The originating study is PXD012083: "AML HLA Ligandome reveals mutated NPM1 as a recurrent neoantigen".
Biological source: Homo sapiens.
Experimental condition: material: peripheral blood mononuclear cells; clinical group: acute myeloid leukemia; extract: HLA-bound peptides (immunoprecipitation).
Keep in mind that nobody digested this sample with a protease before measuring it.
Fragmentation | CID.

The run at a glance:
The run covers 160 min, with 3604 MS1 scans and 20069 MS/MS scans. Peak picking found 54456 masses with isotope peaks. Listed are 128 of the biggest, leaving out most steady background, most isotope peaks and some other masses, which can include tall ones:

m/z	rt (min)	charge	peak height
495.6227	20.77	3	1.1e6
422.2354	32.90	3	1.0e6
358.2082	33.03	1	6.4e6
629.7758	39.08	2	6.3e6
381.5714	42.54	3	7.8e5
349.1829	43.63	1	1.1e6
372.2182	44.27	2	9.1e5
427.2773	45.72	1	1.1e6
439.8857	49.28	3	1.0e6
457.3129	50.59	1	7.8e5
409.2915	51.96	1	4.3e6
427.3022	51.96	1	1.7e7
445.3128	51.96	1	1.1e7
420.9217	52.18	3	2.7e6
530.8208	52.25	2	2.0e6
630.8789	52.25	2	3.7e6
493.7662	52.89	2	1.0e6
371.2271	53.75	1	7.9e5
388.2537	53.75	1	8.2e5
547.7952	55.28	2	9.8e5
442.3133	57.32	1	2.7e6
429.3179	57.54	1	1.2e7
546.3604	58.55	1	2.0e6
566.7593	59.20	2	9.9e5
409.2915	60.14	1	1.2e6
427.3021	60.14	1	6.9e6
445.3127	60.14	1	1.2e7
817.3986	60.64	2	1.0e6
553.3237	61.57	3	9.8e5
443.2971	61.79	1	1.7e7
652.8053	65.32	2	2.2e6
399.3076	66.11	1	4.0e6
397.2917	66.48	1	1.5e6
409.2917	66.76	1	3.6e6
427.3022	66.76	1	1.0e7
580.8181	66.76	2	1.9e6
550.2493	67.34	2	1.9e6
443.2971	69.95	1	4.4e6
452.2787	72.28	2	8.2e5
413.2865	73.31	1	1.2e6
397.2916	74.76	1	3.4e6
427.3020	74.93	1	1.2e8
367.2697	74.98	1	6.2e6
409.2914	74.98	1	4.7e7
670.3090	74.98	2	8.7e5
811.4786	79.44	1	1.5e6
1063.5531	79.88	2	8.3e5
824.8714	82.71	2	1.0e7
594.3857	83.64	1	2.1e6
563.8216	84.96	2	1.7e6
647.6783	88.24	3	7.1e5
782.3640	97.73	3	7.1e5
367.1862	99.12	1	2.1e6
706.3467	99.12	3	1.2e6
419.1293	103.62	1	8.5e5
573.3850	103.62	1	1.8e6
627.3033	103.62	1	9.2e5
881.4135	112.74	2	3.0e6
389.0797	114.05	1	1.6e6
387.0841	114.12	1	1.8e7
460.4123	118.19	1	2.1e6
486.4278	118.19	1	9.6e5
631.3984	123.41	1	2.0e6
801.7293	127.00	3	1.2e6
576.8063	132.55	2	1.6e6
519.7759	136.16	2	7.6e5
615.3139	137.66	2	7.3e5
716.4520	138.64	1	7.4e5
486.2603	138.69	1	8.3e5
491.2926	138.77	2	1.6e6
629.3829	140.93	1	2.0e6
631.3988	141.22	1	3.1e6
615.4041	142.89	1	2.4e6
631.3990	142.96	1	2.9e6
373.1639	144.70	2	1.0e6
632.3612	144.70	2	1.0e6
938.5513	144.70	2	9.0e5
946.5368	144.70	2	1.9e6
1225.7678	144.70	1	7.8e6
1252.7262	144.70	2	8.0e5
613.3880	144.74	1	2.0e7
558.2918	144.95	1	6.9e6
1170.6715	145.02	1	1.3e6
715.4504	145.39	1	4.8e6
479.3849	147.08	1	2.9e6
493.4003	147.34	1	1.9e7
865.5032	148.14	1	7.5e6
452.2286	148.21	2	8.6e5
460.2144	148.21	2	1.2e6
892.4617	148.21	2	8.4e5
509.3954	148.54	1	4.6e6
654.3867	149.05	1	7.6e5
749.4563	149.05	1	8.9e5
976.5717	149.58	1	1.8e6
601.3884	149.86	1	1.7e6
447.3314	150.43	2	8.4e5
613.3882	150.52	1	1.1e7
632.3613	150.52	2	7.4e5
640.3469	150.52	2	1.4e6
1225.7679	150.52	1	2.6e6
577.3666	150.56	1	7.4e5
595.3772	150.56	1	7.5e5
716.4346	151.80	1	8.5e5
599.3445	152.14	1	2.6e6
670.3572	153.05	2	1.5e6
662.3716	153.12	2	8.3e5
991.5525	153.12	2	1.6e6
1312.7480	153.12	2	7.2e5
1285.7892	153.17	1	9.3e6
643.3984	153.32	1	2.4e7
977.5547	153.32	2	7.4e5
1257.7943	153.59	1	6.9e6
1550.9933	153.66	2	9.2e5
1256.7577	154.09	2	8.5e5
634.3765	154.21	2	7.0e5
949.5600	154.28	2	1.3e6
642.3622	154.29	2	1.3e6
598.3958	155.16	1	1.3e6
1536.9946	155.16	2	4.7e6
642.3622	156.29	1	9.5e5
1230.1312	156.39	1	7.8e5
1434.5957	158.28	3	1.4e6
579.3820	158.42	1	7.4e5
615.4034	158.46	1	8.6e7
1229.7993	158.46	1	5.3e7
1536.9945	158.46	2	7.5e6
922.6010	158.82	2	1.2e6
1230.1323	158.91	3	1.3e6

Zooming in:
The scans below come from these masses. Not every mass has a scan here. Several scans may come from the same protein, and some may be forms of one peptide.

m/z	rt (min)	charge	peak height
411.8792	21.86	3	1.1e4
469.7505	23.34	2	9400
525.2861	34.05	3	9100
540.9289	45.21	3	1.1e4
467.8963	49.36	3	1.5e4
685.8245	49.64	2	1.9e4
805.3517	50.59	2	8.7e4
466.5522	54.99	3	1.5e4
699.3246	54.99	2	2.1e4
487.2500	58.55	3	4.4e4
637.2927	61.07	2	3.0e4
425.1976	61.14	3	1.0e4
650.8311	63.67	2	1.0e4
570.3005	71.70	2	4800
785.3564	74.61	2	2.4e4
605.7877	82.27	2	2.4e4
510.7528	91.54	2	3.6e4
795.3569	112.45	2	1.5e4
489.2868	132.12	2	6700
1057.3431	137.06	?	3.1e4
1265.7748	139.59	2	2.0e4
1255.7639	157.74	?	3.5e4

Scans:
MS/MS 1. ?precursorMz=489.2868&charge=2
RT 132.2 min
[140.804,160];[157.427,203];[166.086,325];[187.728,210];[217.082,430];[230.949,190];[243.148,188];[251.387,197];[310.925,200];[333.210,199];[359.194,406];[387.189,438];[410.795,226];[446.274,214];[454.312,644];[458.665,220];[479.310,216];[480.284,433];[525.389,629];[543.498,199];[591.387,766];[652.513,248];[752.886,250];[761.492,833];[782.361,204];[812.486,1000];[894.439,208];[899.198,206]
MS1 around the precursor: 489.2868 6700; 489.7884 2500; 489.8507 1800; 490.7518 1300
Likeliest peptide: SEGLIKALF
Confidence in the match: likely
Could also be: none close
From: Exosome RNA helicase MTR4 (MTREX, P42285), if the peptide is right
What each peak is: 812.486 = b8 | 761.492 = y7 | 591.387 = y5 | 387.189 = b4 | 480.284 = precursor-H2O(2+) | 217.082 = b2 | 359.194 = a4 | 166.086 = y1

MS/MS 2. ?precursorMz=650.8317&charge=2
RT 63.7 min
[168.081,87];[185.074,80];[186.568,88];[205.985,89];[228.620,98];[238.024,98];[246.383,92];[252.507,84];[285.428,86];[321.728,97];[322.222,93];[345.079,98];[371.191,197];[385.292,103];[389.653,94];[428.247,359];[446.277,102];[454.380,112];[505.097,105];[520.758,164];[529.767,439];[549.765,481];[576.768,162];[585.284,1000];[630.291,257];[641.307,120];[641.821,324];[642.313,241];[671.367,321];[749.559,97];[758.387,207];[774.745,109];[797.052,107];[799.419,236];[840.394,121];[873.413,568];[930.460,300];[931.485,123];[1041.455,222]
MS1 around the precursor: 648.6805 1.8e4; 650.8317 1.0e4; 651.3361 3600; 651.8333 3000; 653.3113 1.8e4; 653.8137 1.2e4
Likeliest peptide: LEQMQKDPQAL
Confidence in the match: confident
Could also be: none close
From: Stress-induced-phosphoprotein 1 (STIP1, P31948)
What each peak is: 585.284 = b10(2+) | 873.413 = b7 | 549.765 = b9(2+) | 529.767 = y9(2+) | 428.247 = y4 | 641.821 = precursor-H2O(2+) | 671.367 = y6 | 930.460 = y8 | 630.291 = b5 | 642.313 = precursor-NH3(2+) | 799.419 = y7 | 758.387 = b6 | 371.191 = b3 | 520.758 = y9-H2O(2+) | 576.768 = b10-NH3(2+)

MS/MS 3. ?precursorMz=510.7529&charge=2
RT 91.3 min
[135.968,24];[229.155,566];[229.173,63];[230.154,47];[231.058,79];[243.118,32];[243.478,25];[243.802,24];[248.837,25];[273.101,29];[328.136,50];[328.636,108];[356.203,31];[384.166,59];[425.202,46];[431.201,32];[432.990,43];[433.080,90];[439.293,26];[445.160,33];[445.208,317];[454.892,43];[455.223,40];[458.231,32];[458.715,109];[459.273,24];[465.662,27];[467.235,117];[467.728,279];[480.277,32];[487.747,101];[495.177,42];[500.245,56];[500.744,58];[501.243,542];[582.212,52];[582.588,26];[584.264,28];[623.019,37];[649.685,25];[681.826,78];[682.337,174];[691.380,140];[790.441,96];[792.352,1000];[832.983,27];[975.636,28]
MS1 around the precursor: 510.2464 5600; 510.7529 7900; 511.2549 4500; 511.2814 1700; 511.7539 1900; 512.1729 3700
Likeliest peptide: DDVDHPLPI
Confidence in the match: confident
Could also be: none close
From: Src kinase-associated phosphoprotein 2 (SKAP2, O75563)
What each peak is: 792.352 = b7 | 229.155 = y2 | 445.208 = b8(2+) | 691.380 = y6 | 790.441 = y7 | 231.058 = b2 | 582.212 = b5 | 445.160 = b4 | 439.293 = y4

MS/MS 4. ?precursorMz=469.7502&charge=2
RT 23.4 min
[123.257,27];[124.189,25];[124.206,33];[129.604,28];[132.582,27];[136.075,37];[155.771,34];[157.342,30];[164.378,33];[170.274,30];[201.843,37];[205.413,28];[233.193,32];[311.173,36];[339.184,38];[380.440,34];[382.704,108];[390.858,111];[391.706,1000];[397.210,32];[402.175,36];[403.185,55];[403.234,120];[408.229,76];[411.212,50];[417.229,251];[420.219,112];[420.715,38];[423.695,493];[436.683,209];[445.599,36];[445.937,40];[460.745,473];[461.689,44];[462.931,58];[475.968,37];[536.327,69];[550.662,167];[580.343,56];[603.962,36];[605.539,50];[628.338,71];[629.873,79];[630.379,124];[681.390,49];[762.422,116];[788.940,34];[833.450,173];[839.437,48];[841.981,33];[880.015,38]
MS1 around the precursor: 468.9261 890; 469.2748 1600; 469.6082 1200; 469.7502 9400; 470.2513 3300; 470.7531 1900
Likeliest peptide: VGPGPKPEAS
Confidence in the match: confident
Could also be: none close
From: IST1 homolog (IST1, P53990)
What each peak is: 391.706 = y8(2+) | 460.745 = precursor-H2O(2+) | 417.229 = b9(2+) | 833.450 = b9 | 762.422 = b8 | 420.219 = y9(2+) | 382.704 = y8-H2O(2+) | 408.229 = b5 | 628.338 = y6 | 536.327 = b6 | 403.185 = y4 | 411.212 = y9-H2O(2+) | 839.437 = y9 | 311.173 = b4

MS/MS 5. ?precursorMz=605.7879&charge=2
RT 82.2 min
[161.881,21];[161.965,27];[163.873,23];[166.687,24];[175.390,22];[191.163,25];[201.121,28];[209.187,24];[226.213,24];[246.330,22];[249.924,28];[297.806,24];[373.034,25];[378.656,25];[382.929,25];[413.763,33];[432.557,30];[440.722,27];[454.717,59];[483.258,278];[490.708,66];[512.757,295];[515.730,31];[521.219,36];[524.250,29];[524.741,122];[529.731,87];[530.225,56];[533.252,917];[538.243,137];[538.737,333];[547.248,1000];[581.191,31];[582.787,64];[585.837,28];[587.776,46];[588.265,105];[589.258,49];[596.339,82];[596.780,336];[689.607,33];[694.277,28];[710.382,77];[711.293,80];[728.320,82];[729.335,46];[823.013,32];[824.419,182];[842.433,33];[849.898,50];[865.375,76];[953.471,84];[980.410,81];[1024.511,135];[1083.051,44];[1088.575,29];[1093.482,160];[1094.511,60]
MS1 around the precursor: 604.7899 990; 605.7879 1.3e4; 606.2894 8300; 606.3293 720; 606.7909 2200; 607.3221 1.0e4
Likeliest peptide: GEAENNIHDLV
Confidence in the match: confident
Could also be: none close
From: Tubulin beta-1 chain (TUBB1, Q9H4B7)
What each peak is: 547.248 = b10(2+) | 596.780 = precursor-H2O(2+) | 538.737 = b10-NH3(2+) | 512.757 = y9(2+) | 483.258 = y4 | 824.419 = y7 | 1093.482 = b10 | 538.243 = b10-H2O(2+) | 1024.511 = y9 | 953.471 = y8 | 596.339 = y5 | 728.320 = b7 | 980.410 = b9 | 711.293 = b7-NH3 | 710.382 = y6 | 865.375 = b8 | 490.708 = b9(2+)

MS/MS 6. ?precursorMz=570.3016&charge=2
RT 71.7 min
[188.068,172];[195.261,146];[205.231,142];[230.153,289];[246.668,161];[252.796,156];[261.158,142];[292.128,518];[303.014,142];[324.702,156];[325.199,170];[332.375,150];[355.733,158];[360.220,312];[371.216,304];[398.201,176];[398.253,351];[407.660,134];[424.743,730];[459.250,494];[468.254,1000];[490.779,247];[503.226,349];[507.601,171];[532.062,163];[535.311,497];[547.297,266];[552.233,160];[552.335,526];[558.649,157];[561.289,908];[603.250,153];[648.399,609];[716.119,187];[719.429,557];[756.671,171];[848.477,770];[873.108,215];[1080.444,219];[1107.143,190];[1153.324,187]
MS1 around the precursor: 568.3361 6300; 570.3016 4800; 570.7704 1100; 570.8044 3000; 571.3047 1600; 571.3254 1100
Likeliest peptide: RLQHLAESW
Confidence in the match: confident
Could also be: none close
From: E3 ubiquitin-protein ligase HUWE1 (HUWE1, Q7Z6Z7)
What each peak is: 468.254 = b8(2+) | 561.289 = precursor-H2O(2+) | 848.477 = b7 | 424.743 = b7(2+) | 648.399 = b5 | 719.429 = b6 | 292.128 = y2 | 535.311 = b4 | 459.250 = b8-H2O(2+) | 398.253 = b3 | 360.220 = b6(2+) | 324.702 = b5(2+)

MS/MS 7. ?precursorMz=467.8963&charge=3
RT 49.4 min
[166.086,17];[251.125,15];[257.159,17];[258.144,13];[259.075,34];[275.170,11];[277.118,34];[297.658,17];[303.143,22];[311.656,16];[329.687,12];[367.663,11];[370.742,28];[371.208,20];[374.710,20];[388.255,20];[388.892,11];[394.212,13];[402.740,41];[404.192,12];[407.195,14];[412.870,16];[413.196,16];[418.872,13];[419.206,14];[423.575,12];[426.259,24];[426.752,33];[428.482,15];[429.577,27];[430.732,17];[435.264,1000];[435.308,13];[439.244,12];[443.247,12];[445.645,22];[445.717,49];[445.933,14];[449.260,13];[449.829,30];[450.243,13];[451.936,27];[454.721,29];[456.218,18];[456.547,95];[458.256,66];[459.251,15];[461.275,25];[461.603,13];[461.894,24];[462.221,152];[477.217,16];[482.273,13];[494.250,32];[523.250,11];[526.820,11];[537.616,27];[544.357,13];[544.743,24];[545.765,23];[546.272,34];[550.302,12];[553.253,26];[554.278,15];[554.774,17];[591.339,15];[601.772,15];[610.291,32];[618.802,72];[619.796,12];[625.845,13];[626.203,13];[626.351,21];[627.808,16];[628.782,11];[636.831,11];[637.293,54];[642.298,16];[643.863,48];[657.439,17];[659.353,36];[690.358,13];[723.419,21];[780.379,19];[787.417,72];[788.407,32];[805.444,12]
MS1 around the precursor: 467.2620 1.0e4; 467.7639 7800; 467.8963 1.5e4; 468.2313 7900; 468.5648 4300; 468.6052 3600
Likeliest peptide: KNNHQEDKIEF
Confidence in the match: confident
Could also be: none close
From: Receptor-type tyrosine-protein phosphatase C (PTPRC, P08575)
What each peak is: 462.221 = precursor-NH3(3+) | 618.802 = b10(2+) | 637.293 = y10(2+) | 445.717 = y7-H2O(2+) | 277.118 = y2-H2O | 610.291 = b10-NH3(2+) | 494.250 = b4 | 454.721 = y7(2+) | 461.894 = precursor-H2O(3+) | 545.765 = b9-NH3(2+) | 303.143 = b5-NH3(2+) | 780.379 = y6 | 166.086 = y1 | 554.774 = b9(2+) iso1 | 311.656 = b5(2+) | 477.217 = b4-NH3 | 554.278 = b9(2+) | 367.663 = b6-NH3(2+) | 523.250 = y8(2+) | 628.782 = y10-NH3(2+)

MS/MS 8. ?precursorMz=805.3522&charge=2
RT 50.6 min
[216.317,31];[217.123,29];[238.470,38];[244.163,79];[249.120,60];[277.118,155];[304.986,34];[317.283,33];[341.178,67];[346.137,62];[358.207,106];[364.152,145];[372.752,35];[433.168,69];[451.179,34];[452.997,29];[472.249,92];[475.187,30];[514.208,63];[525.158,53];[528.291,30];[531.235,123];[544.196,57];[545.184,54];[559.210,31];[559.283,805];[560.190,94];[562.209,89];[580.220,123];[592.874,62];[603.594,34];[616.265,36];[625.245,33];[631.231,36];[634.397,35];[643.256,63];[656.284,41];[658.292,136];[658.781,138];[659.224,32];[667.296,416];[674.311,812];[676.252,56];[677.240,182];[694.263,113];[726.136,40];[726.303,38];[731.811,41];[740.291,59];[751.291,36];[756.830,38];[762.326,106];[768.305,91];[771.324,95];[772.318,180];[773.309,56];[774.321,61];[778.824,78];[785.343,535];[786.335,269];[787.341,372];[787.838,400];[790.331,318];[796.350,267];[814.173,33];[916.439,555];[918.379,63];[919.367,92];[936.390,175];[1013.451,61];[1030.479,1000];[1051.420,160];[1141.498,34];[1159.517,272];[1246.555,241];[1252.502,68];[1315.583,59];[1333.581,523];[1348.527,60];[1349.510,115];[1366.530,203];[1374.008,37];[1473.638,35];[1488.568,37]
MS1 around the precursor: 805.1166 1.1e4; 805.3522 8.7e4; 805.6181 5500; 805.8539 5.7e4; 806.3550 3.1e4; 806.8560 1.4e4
Likeliest peptide: FESSENIEDSNNPK
Confidence in the match: confident
Could also be: none close
From: Protein EVI2B (EVI2B, P34910)
What each peak is: 1030.479 = y9 | 674.311 = y6 | 559.283 = y5 | 916.439 = y8 | 785.343 = y7-H2O | 1333.581 = y12 | 667.296 = y12(2+) | 790.331 = b7-NH3 | 1159.517 = y10 | 786.335 = y7-NH3 | 796.350 = precursor-H2O(2+) | 1246.555 = y11 | 1366.530 = b12 | 677.240 = b6-NH3 | 936.390 = b8 | 1051.420 = b9 | 277.118 = b2 | 364.152 = b3 | 658.781 = y12-NH3(2+) | 658.292 = y12-H2O(2+) | 580.220 = b5 | 1349.510 = b12-NH3 | 694.263 = b6 | 358.207 = y3 | 472.249 = y4 | 919.367 = b8-NH3 | 562.209 = b5-H2O | 244.163 = y2 | 433.168 = b4-H2O | 1252.502 = b11 | 341.178 = y3-NH3 | 918.379 = b8-H2O | 346.137 = b3-H2O | 1013.451 = y9-NH3 | 1348.527 = b12-H2O | 249.120 = a2 | 1315.583 = y12-H2O | 676.252 = b6-H2O | 731.811 = y13(2+) | 1141.498 = y10-H2O | 451.179 = b4

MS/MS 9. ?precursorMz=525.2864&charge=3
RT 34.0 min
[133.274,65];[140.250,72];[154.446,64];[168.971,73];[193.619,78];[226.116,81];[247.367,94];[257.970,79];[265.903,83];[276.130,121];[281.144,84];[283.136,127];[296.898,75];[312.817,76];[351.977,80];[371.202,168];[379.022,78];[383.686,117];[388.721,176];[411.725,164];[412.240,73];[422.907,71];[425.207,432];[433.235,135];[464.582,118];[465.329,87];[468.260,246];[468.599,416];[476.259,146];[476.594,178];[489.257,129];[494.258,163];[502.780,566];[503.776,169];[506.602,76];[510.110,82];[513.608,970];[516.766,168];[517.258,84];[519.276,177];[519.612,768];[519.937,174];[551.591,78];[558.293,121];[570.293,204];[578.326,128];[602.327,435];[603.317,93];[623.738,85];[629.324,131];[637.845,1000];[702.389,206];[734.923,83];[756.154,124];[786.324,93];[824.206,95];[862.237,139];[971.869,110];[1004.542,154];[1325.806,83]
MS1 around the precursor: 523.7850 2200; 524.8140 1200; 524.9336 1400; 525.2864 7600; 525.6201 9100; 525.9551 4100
Likeliest peptide: GNKAAQPGSGKGKVQF
Confidence in the match: probable
Could also be: none close
From: Lupus La protein (SSB, P05455)
What each peak is: 637.845 = y13(2+) | 519.612 = precursor-NH3(3+) | 502.780 = y10(2+) | 602.327 = y12(2+) | 425.207 = b5-NH3 | 468.599 = y14(3+) iso1 | 468.260 = y14(3+) | 570.293 = b6 | 519.276 = precursor-H2O(3+) | 371.202 = b4 | 494.258 = y10-NH3(2+) | 1004.542 = y10 | 629.324 = y13-NH3(2+) | 578.326 = y5 | 283.136 = b3-NH3 | 558.293 = y11-NH3(2+) | 226.116 = int(QP)

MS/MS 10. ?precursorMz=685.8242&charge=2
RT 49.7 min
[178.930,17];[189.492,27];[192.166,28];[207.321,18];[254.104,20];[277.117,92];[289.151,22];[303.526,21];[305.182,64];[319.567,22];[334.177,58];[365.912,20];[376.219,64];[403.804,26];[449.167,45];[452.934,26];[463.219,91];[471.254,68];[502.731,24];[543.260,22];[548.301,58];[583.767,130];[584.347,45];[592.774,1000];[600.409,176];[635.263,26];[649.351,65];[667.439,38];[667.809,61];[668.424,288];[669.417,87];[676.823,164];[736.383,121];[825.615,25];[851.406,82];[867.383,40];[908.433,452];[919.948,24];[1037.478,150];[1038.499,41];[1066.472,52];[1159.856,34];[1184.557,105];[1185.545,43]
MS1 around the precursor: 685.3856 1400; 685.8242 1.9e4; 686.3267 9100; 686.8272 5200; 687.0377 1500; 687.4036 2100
Likeliest peptide: SVFEGDSTTAAGTK
Confidence in the match: confident
Could also be: none close
From: Exosome RNA helicase MTR4 (MTREX, P42285)
What each peak is: 592.774 = y12(2+) | 908.433 = y10 | 676.823 = precursor-H2O(2+) | 1037.478 = y11 | 583.767 = y12-H2O(2+) | 736.383 = y8 | 277.117 = int(FE) | 463.219 = b4 | 851.406 = y9 | 649.351 = y7 | 376.219 = y4 | 305.182 = y3 | 334.177 = b3 | 548.301 = y6 | 1066.472 = b11 | 449.167 = int(FEGD) | 635.263 = b6

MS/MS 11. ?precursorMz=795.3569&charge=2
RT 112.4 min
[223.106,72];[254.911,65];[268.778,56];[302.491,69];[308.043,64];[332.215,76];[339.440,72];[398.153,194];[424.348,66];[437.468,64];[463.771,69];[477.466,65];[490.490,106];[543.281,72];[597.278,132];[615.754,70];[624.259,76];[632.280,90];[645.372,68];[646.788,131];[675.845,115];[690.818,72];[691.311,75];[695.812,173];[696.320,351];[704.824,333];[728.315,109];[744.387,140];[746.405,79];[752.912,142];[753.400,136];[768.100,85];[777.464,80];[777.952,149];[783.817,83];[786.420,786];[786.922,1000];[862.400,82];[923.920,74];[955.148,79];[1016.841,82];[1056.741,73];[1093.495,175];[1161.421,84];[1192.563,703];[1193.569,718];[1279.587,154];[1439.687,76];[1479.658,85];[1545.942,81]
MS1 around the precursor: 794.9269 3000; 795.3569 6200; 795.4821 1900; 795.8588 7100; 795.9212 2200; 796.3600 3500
Compared with scan 5, this peptide measures about 379.14 Da heavier. Shared peaks include that scan's b7 and b10. Shifted by that mass: that scan's y4 to 862.400 (y7 here).
Likeliest peptide: GEAENNIHDLVSEY
Confidence in the match: probable
Could also be: none close
From: Tubulin beta-1 chain (TUBB1, Q9H4B7)
What each peak is: 1193.569 = b11 iso1 | 1192.563 = b11 | 696.320 = b13-NH3(2+) | 704.824 = b13(2+) | 398.153 = y3 | 1093.495 = b10 | 695.812 = b13-H2O(2+) | 1279.587 = b12 | 728.315 = b7 | 862.400 = y7

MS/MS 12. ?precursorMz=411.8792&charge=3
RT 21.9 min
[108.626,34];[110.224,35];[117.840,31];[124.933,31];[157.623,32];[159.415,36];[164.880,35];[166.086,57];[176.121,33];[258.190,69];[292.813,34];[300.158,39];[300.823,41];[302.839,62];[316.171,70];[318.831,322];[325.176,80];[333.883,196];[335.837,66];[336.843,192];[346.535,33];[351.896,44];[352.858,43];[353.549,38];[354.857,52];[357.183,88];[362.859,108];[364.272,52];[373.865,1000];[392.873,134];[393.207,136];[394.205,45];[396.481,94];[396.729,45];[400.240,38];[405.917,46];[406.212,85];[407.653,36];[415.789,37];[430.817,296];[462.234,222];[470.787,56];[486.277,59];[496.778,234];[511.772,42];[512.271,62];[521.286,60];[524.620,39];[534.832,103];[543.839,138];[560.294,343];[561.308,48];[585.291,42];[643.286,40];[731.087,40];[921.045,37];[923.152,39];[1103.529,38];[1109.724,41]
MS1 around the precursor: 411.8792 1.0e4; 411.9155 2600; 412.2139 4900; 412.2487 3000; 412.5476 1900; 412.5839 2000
Likeliest peptide: GGPVHHQAQRF
Confidence in the match: confident
Could also be: none close
From: ELAV-like protein 1 (ELAVL1, Q15717)
What each peak is: 373.865 = y9(3+) | 560.294 = y9(2+) | 462.234 = y7(2+) | 393.207 = y10(3+) iso1 | 392.873 = y10(3+) | 357.183 = b7(2+) | 406.212 = precursor-NH3(3+) | 325.176 = y5(2+) | 521.286 = y4 | 166.086 = y1 | 585.291 = b6 | 511.772 = y8(2+)

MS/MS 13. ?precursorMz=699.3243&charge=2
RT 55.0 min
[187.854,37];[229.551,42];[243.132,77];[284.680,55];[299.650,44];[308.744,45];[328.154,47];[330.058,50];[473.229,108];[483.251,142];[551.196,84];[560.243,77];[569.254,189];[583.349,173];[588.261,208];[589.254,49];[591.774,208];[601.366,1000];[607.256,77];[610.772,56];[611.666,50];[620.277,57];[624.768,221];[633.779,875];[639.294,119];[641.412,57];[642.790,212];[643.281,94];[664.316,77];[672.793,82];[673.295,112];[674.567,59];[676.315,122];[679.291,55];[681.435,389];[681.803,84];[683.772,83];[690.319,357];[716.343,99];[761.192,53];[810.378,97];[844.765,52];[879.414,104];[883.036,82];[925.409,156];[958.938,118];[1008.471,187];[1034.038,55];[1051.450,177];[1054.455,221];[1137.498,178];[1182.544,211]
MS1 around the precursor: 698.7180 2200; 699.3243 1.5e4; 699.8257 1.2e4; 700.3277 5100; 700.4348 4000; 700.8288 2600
Likeliest peptide: SQKEDKYEEEI
Confidence in the match: confident
Could also be: none close
From: Tropomyosin alpha-3 chain (TPM3, P06753)
What each peak is: 633.779 = b10(2+) | 690.319 = precursor-H2O(2+) | 624.768 = b10-H2O(2+) | 1054.455 = y8 | 1182.544 = y9 | 588.261 = b5 | 591.774 = y9(2+) | 569.254 = b9(2+) | 1008.471 = b8 | 1137.498 = b9 | 925.409 = y7 | 473.229 = b4 | 879.414 = b7 | 716.343 = b6 | 810.378 = y6 | 551.196 = int(YEEE) | 243.132 = y2-H2O | 560.243 = b9-H2O(2+)

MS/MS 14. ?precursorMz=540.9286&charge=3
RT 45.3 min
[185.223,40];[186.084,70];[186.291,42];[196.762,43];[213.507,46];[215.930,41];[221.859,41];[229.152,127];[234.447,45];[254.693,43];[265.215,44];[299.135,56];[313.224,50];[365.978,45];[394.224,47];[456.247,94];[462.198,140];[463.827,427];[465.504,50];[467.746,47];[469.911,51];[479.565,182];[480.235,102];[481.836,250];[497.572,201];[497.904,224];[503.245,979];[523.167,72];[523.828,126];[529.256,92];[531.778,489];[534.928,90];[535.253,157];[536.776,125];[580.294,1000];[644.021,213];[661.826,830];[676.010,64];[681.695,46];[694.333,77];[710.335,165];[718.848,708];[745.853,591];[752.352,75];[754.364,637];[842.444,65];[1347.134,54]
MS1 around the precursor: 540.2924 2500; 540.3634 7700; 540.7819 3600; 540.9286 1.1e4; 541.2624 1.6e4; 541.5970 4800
Likeliest peptide: [Acetyl]-AANYSSTSTRREHV
Confidence in the match: probable
Could also be: none close
From: Transmembrane protein 43 (TMEM43, Q9BTV4)
What each peak is: 580.294 = y10(2+) | 503.245 = y13(3+) | 661.826 = y11(2+) | 718.848 = y12(2+) | 754.364 = y13(2+) | 745.853 = y13-NH3(2+) | 479.565 = y12(3+) | 710.335 = y12-NH3(2+) | 535.253 = precursor-NH3(3+) | 462.198 = b4 | 536.776 = y9(2+) | 534.928 = precursor-H2O(3+) | 752.352 = b13(2+) | 299.135 = b3

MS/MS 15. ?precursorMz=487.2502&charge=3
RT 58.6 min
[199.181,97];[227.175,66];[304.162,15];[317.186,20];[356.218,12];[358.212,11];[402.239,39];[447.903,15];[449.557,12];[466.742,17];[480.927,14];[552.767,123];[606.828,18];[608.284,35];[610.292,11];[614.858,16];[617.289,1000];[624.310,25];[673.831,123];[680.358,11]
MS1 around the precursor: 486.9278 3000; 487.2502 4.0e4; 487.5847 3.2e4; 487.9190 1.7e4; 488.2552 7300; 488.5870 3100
Likeliest peptide: IIEGDLERTEER
Confidence in the match: probable
Could also be: none close
From: Tropomyosin alpha-3 chain (TPM3, P06753)
What each peak is: 617.289 = y10(2+) | 673.831 = y11(2+) | 552.767 = y9(2+) | 199.181 = a2 | 227.175 = b2 | 608.284 = y10-H2O(2+) | 466.742 = y7(2+) | 304.162 = y2 | 449.557 = y11(3+) | 356.218 = b3

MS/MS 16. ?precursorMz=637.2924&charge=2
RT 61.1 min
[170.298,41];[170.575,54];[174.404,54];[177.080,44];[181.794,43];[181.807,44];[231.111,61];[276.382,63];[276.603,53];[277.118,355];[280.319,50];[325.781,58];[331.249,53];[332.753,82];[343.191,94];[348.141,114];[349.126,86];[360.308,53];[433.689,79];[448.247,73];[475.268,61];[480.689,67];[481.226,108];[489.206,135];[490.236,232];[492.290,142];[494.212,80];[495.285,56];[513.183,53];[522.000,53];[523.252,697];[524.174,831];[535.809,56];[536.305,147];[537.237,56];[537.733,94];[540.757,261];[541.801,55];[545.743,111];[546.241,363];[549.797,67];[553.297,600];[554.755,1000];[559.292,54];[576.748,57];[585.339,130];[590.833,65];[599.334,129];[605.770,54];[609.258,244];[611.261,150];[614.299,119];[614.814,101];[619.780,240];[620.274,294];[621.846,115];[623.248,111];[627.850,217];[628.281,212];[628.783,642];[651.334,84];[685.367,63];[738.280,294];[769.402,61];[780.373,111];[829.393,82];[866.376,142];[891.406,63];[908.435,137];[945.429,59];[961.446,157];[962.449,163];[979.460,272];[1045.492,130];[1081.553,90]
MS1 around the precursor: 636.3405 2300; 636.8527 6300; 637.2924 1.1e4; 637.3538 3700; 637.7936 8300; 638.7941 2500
Relative to scan 7, the neutral mass is about 128.10 Da lighter. The peaks in common include that scan's y6 and y8(2+). Shifted by that mass, divided by the ion's charge: that scan's b9(2+) to 490.236 (b8(2+) here), b10(2+) to 554.755 (b9(2+) here).
Likeliest peptide: NNHQEDKIEF
Confidence in the match: confident
Could also be: none close
From: Receptor-type tyrosine-protein phosphatase C (PTPRC, P08575)
What each peak is: 554.755 = b9(2+) | 523.252 = y8(2+) | 628.783 = precursor-NH3(2+) | 546.241 = b9-NH3(2+) | 277.118 = y2-H2O | 738.280 = b6 | 979.460 = b8 | 490.236 = b8(2+) | 628.281 = precursor-H2O(2+) | 962.449 = b8-H2O iso1 | 961.446 = b8-H2O | 536.305 = y4 | 866.376 = b7 | 908.435 = y7 | 1045.492 = y8 | 348.141 = b3-H2O | 780.373 = y6 | 623.248 = b5 | 545.743 = b9-H2O(2+) | 481.226 = b8-H2O(2+) | 349.126 = b3-NH3 | 651.334 = y5 | 494.212 = b4 | 433.689 = b7(2+) | 891.406 = y7-NH3

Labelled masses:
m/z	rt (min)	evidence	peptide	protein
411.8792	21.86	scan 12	GGPVHHQAQRF	ELAVL1
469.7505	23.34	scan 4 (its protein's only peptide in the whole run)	VGPGPKPEAS	IST1 (rests on one peptide)
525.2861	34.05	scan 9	GNKAAQPGSGKGKVQF	SSB
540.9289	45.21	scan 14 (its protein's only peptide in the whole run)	[Acetyl]-AANYSSTSTRREHV	TMEM43 (rests on one peptide)
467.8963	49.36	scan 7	KNNHQEDKIEF	PTPRC
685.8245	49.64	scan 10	SVFEGDSTTAAGTK	MTREX
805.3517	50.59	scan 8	FESSENIEDSNNPK	EVI2B
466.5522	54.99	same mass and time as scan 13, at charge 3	SQKEDKYEEEI	TPM3
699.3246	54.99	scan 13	SQKEDKYEEEI	TPM3
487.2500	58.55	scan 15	IIEGDLERTEER	TPM3
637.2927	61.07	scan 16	NNHQEDKIEF	PTPRC
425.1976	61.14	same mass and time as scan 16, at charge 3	NNHQEDKIEF	PTPRC
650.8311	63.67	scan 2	LEQMQKDPQAL	STIP1
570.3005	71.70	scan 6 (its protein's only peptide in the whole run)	RLQHLAESW	HUWE1 (rests on one peptide)
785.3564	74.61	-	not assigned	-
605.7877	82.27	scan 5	GEAENNIHDLV	TUBB1
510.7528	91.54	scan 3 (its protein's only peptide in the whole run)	DDVDHPLPI	SKAP2 (rests on one peptide)
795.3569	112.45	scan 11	GEAENNIHDLVSEY	TUBB1
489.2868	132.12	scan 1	SEGLIKALF (uncertain)	MTREX, if the peptide is right
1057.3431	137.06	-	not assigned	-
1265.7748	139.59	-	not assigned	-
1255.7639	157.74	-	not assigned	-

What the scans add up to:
- Scans 5 and 11: 2 peptides of Tubulin beta-1 chain (TUBB1, Q9H4B7). These scans cover residues 409-422 of its 451 residues.
- Scans 7 and 16: 2 peptides of Receptor-type tyrosine-protein phosphatase C (PTPRC, P08575). These scans cover residues 1238-1248 of its 1306 residues.
- Scans 13 and 15: 2 peptides of Tropomyosin alpha-3 chain (TPM3, P06753). These scans cover residues 172-183 and 216-226 of its 285 residues.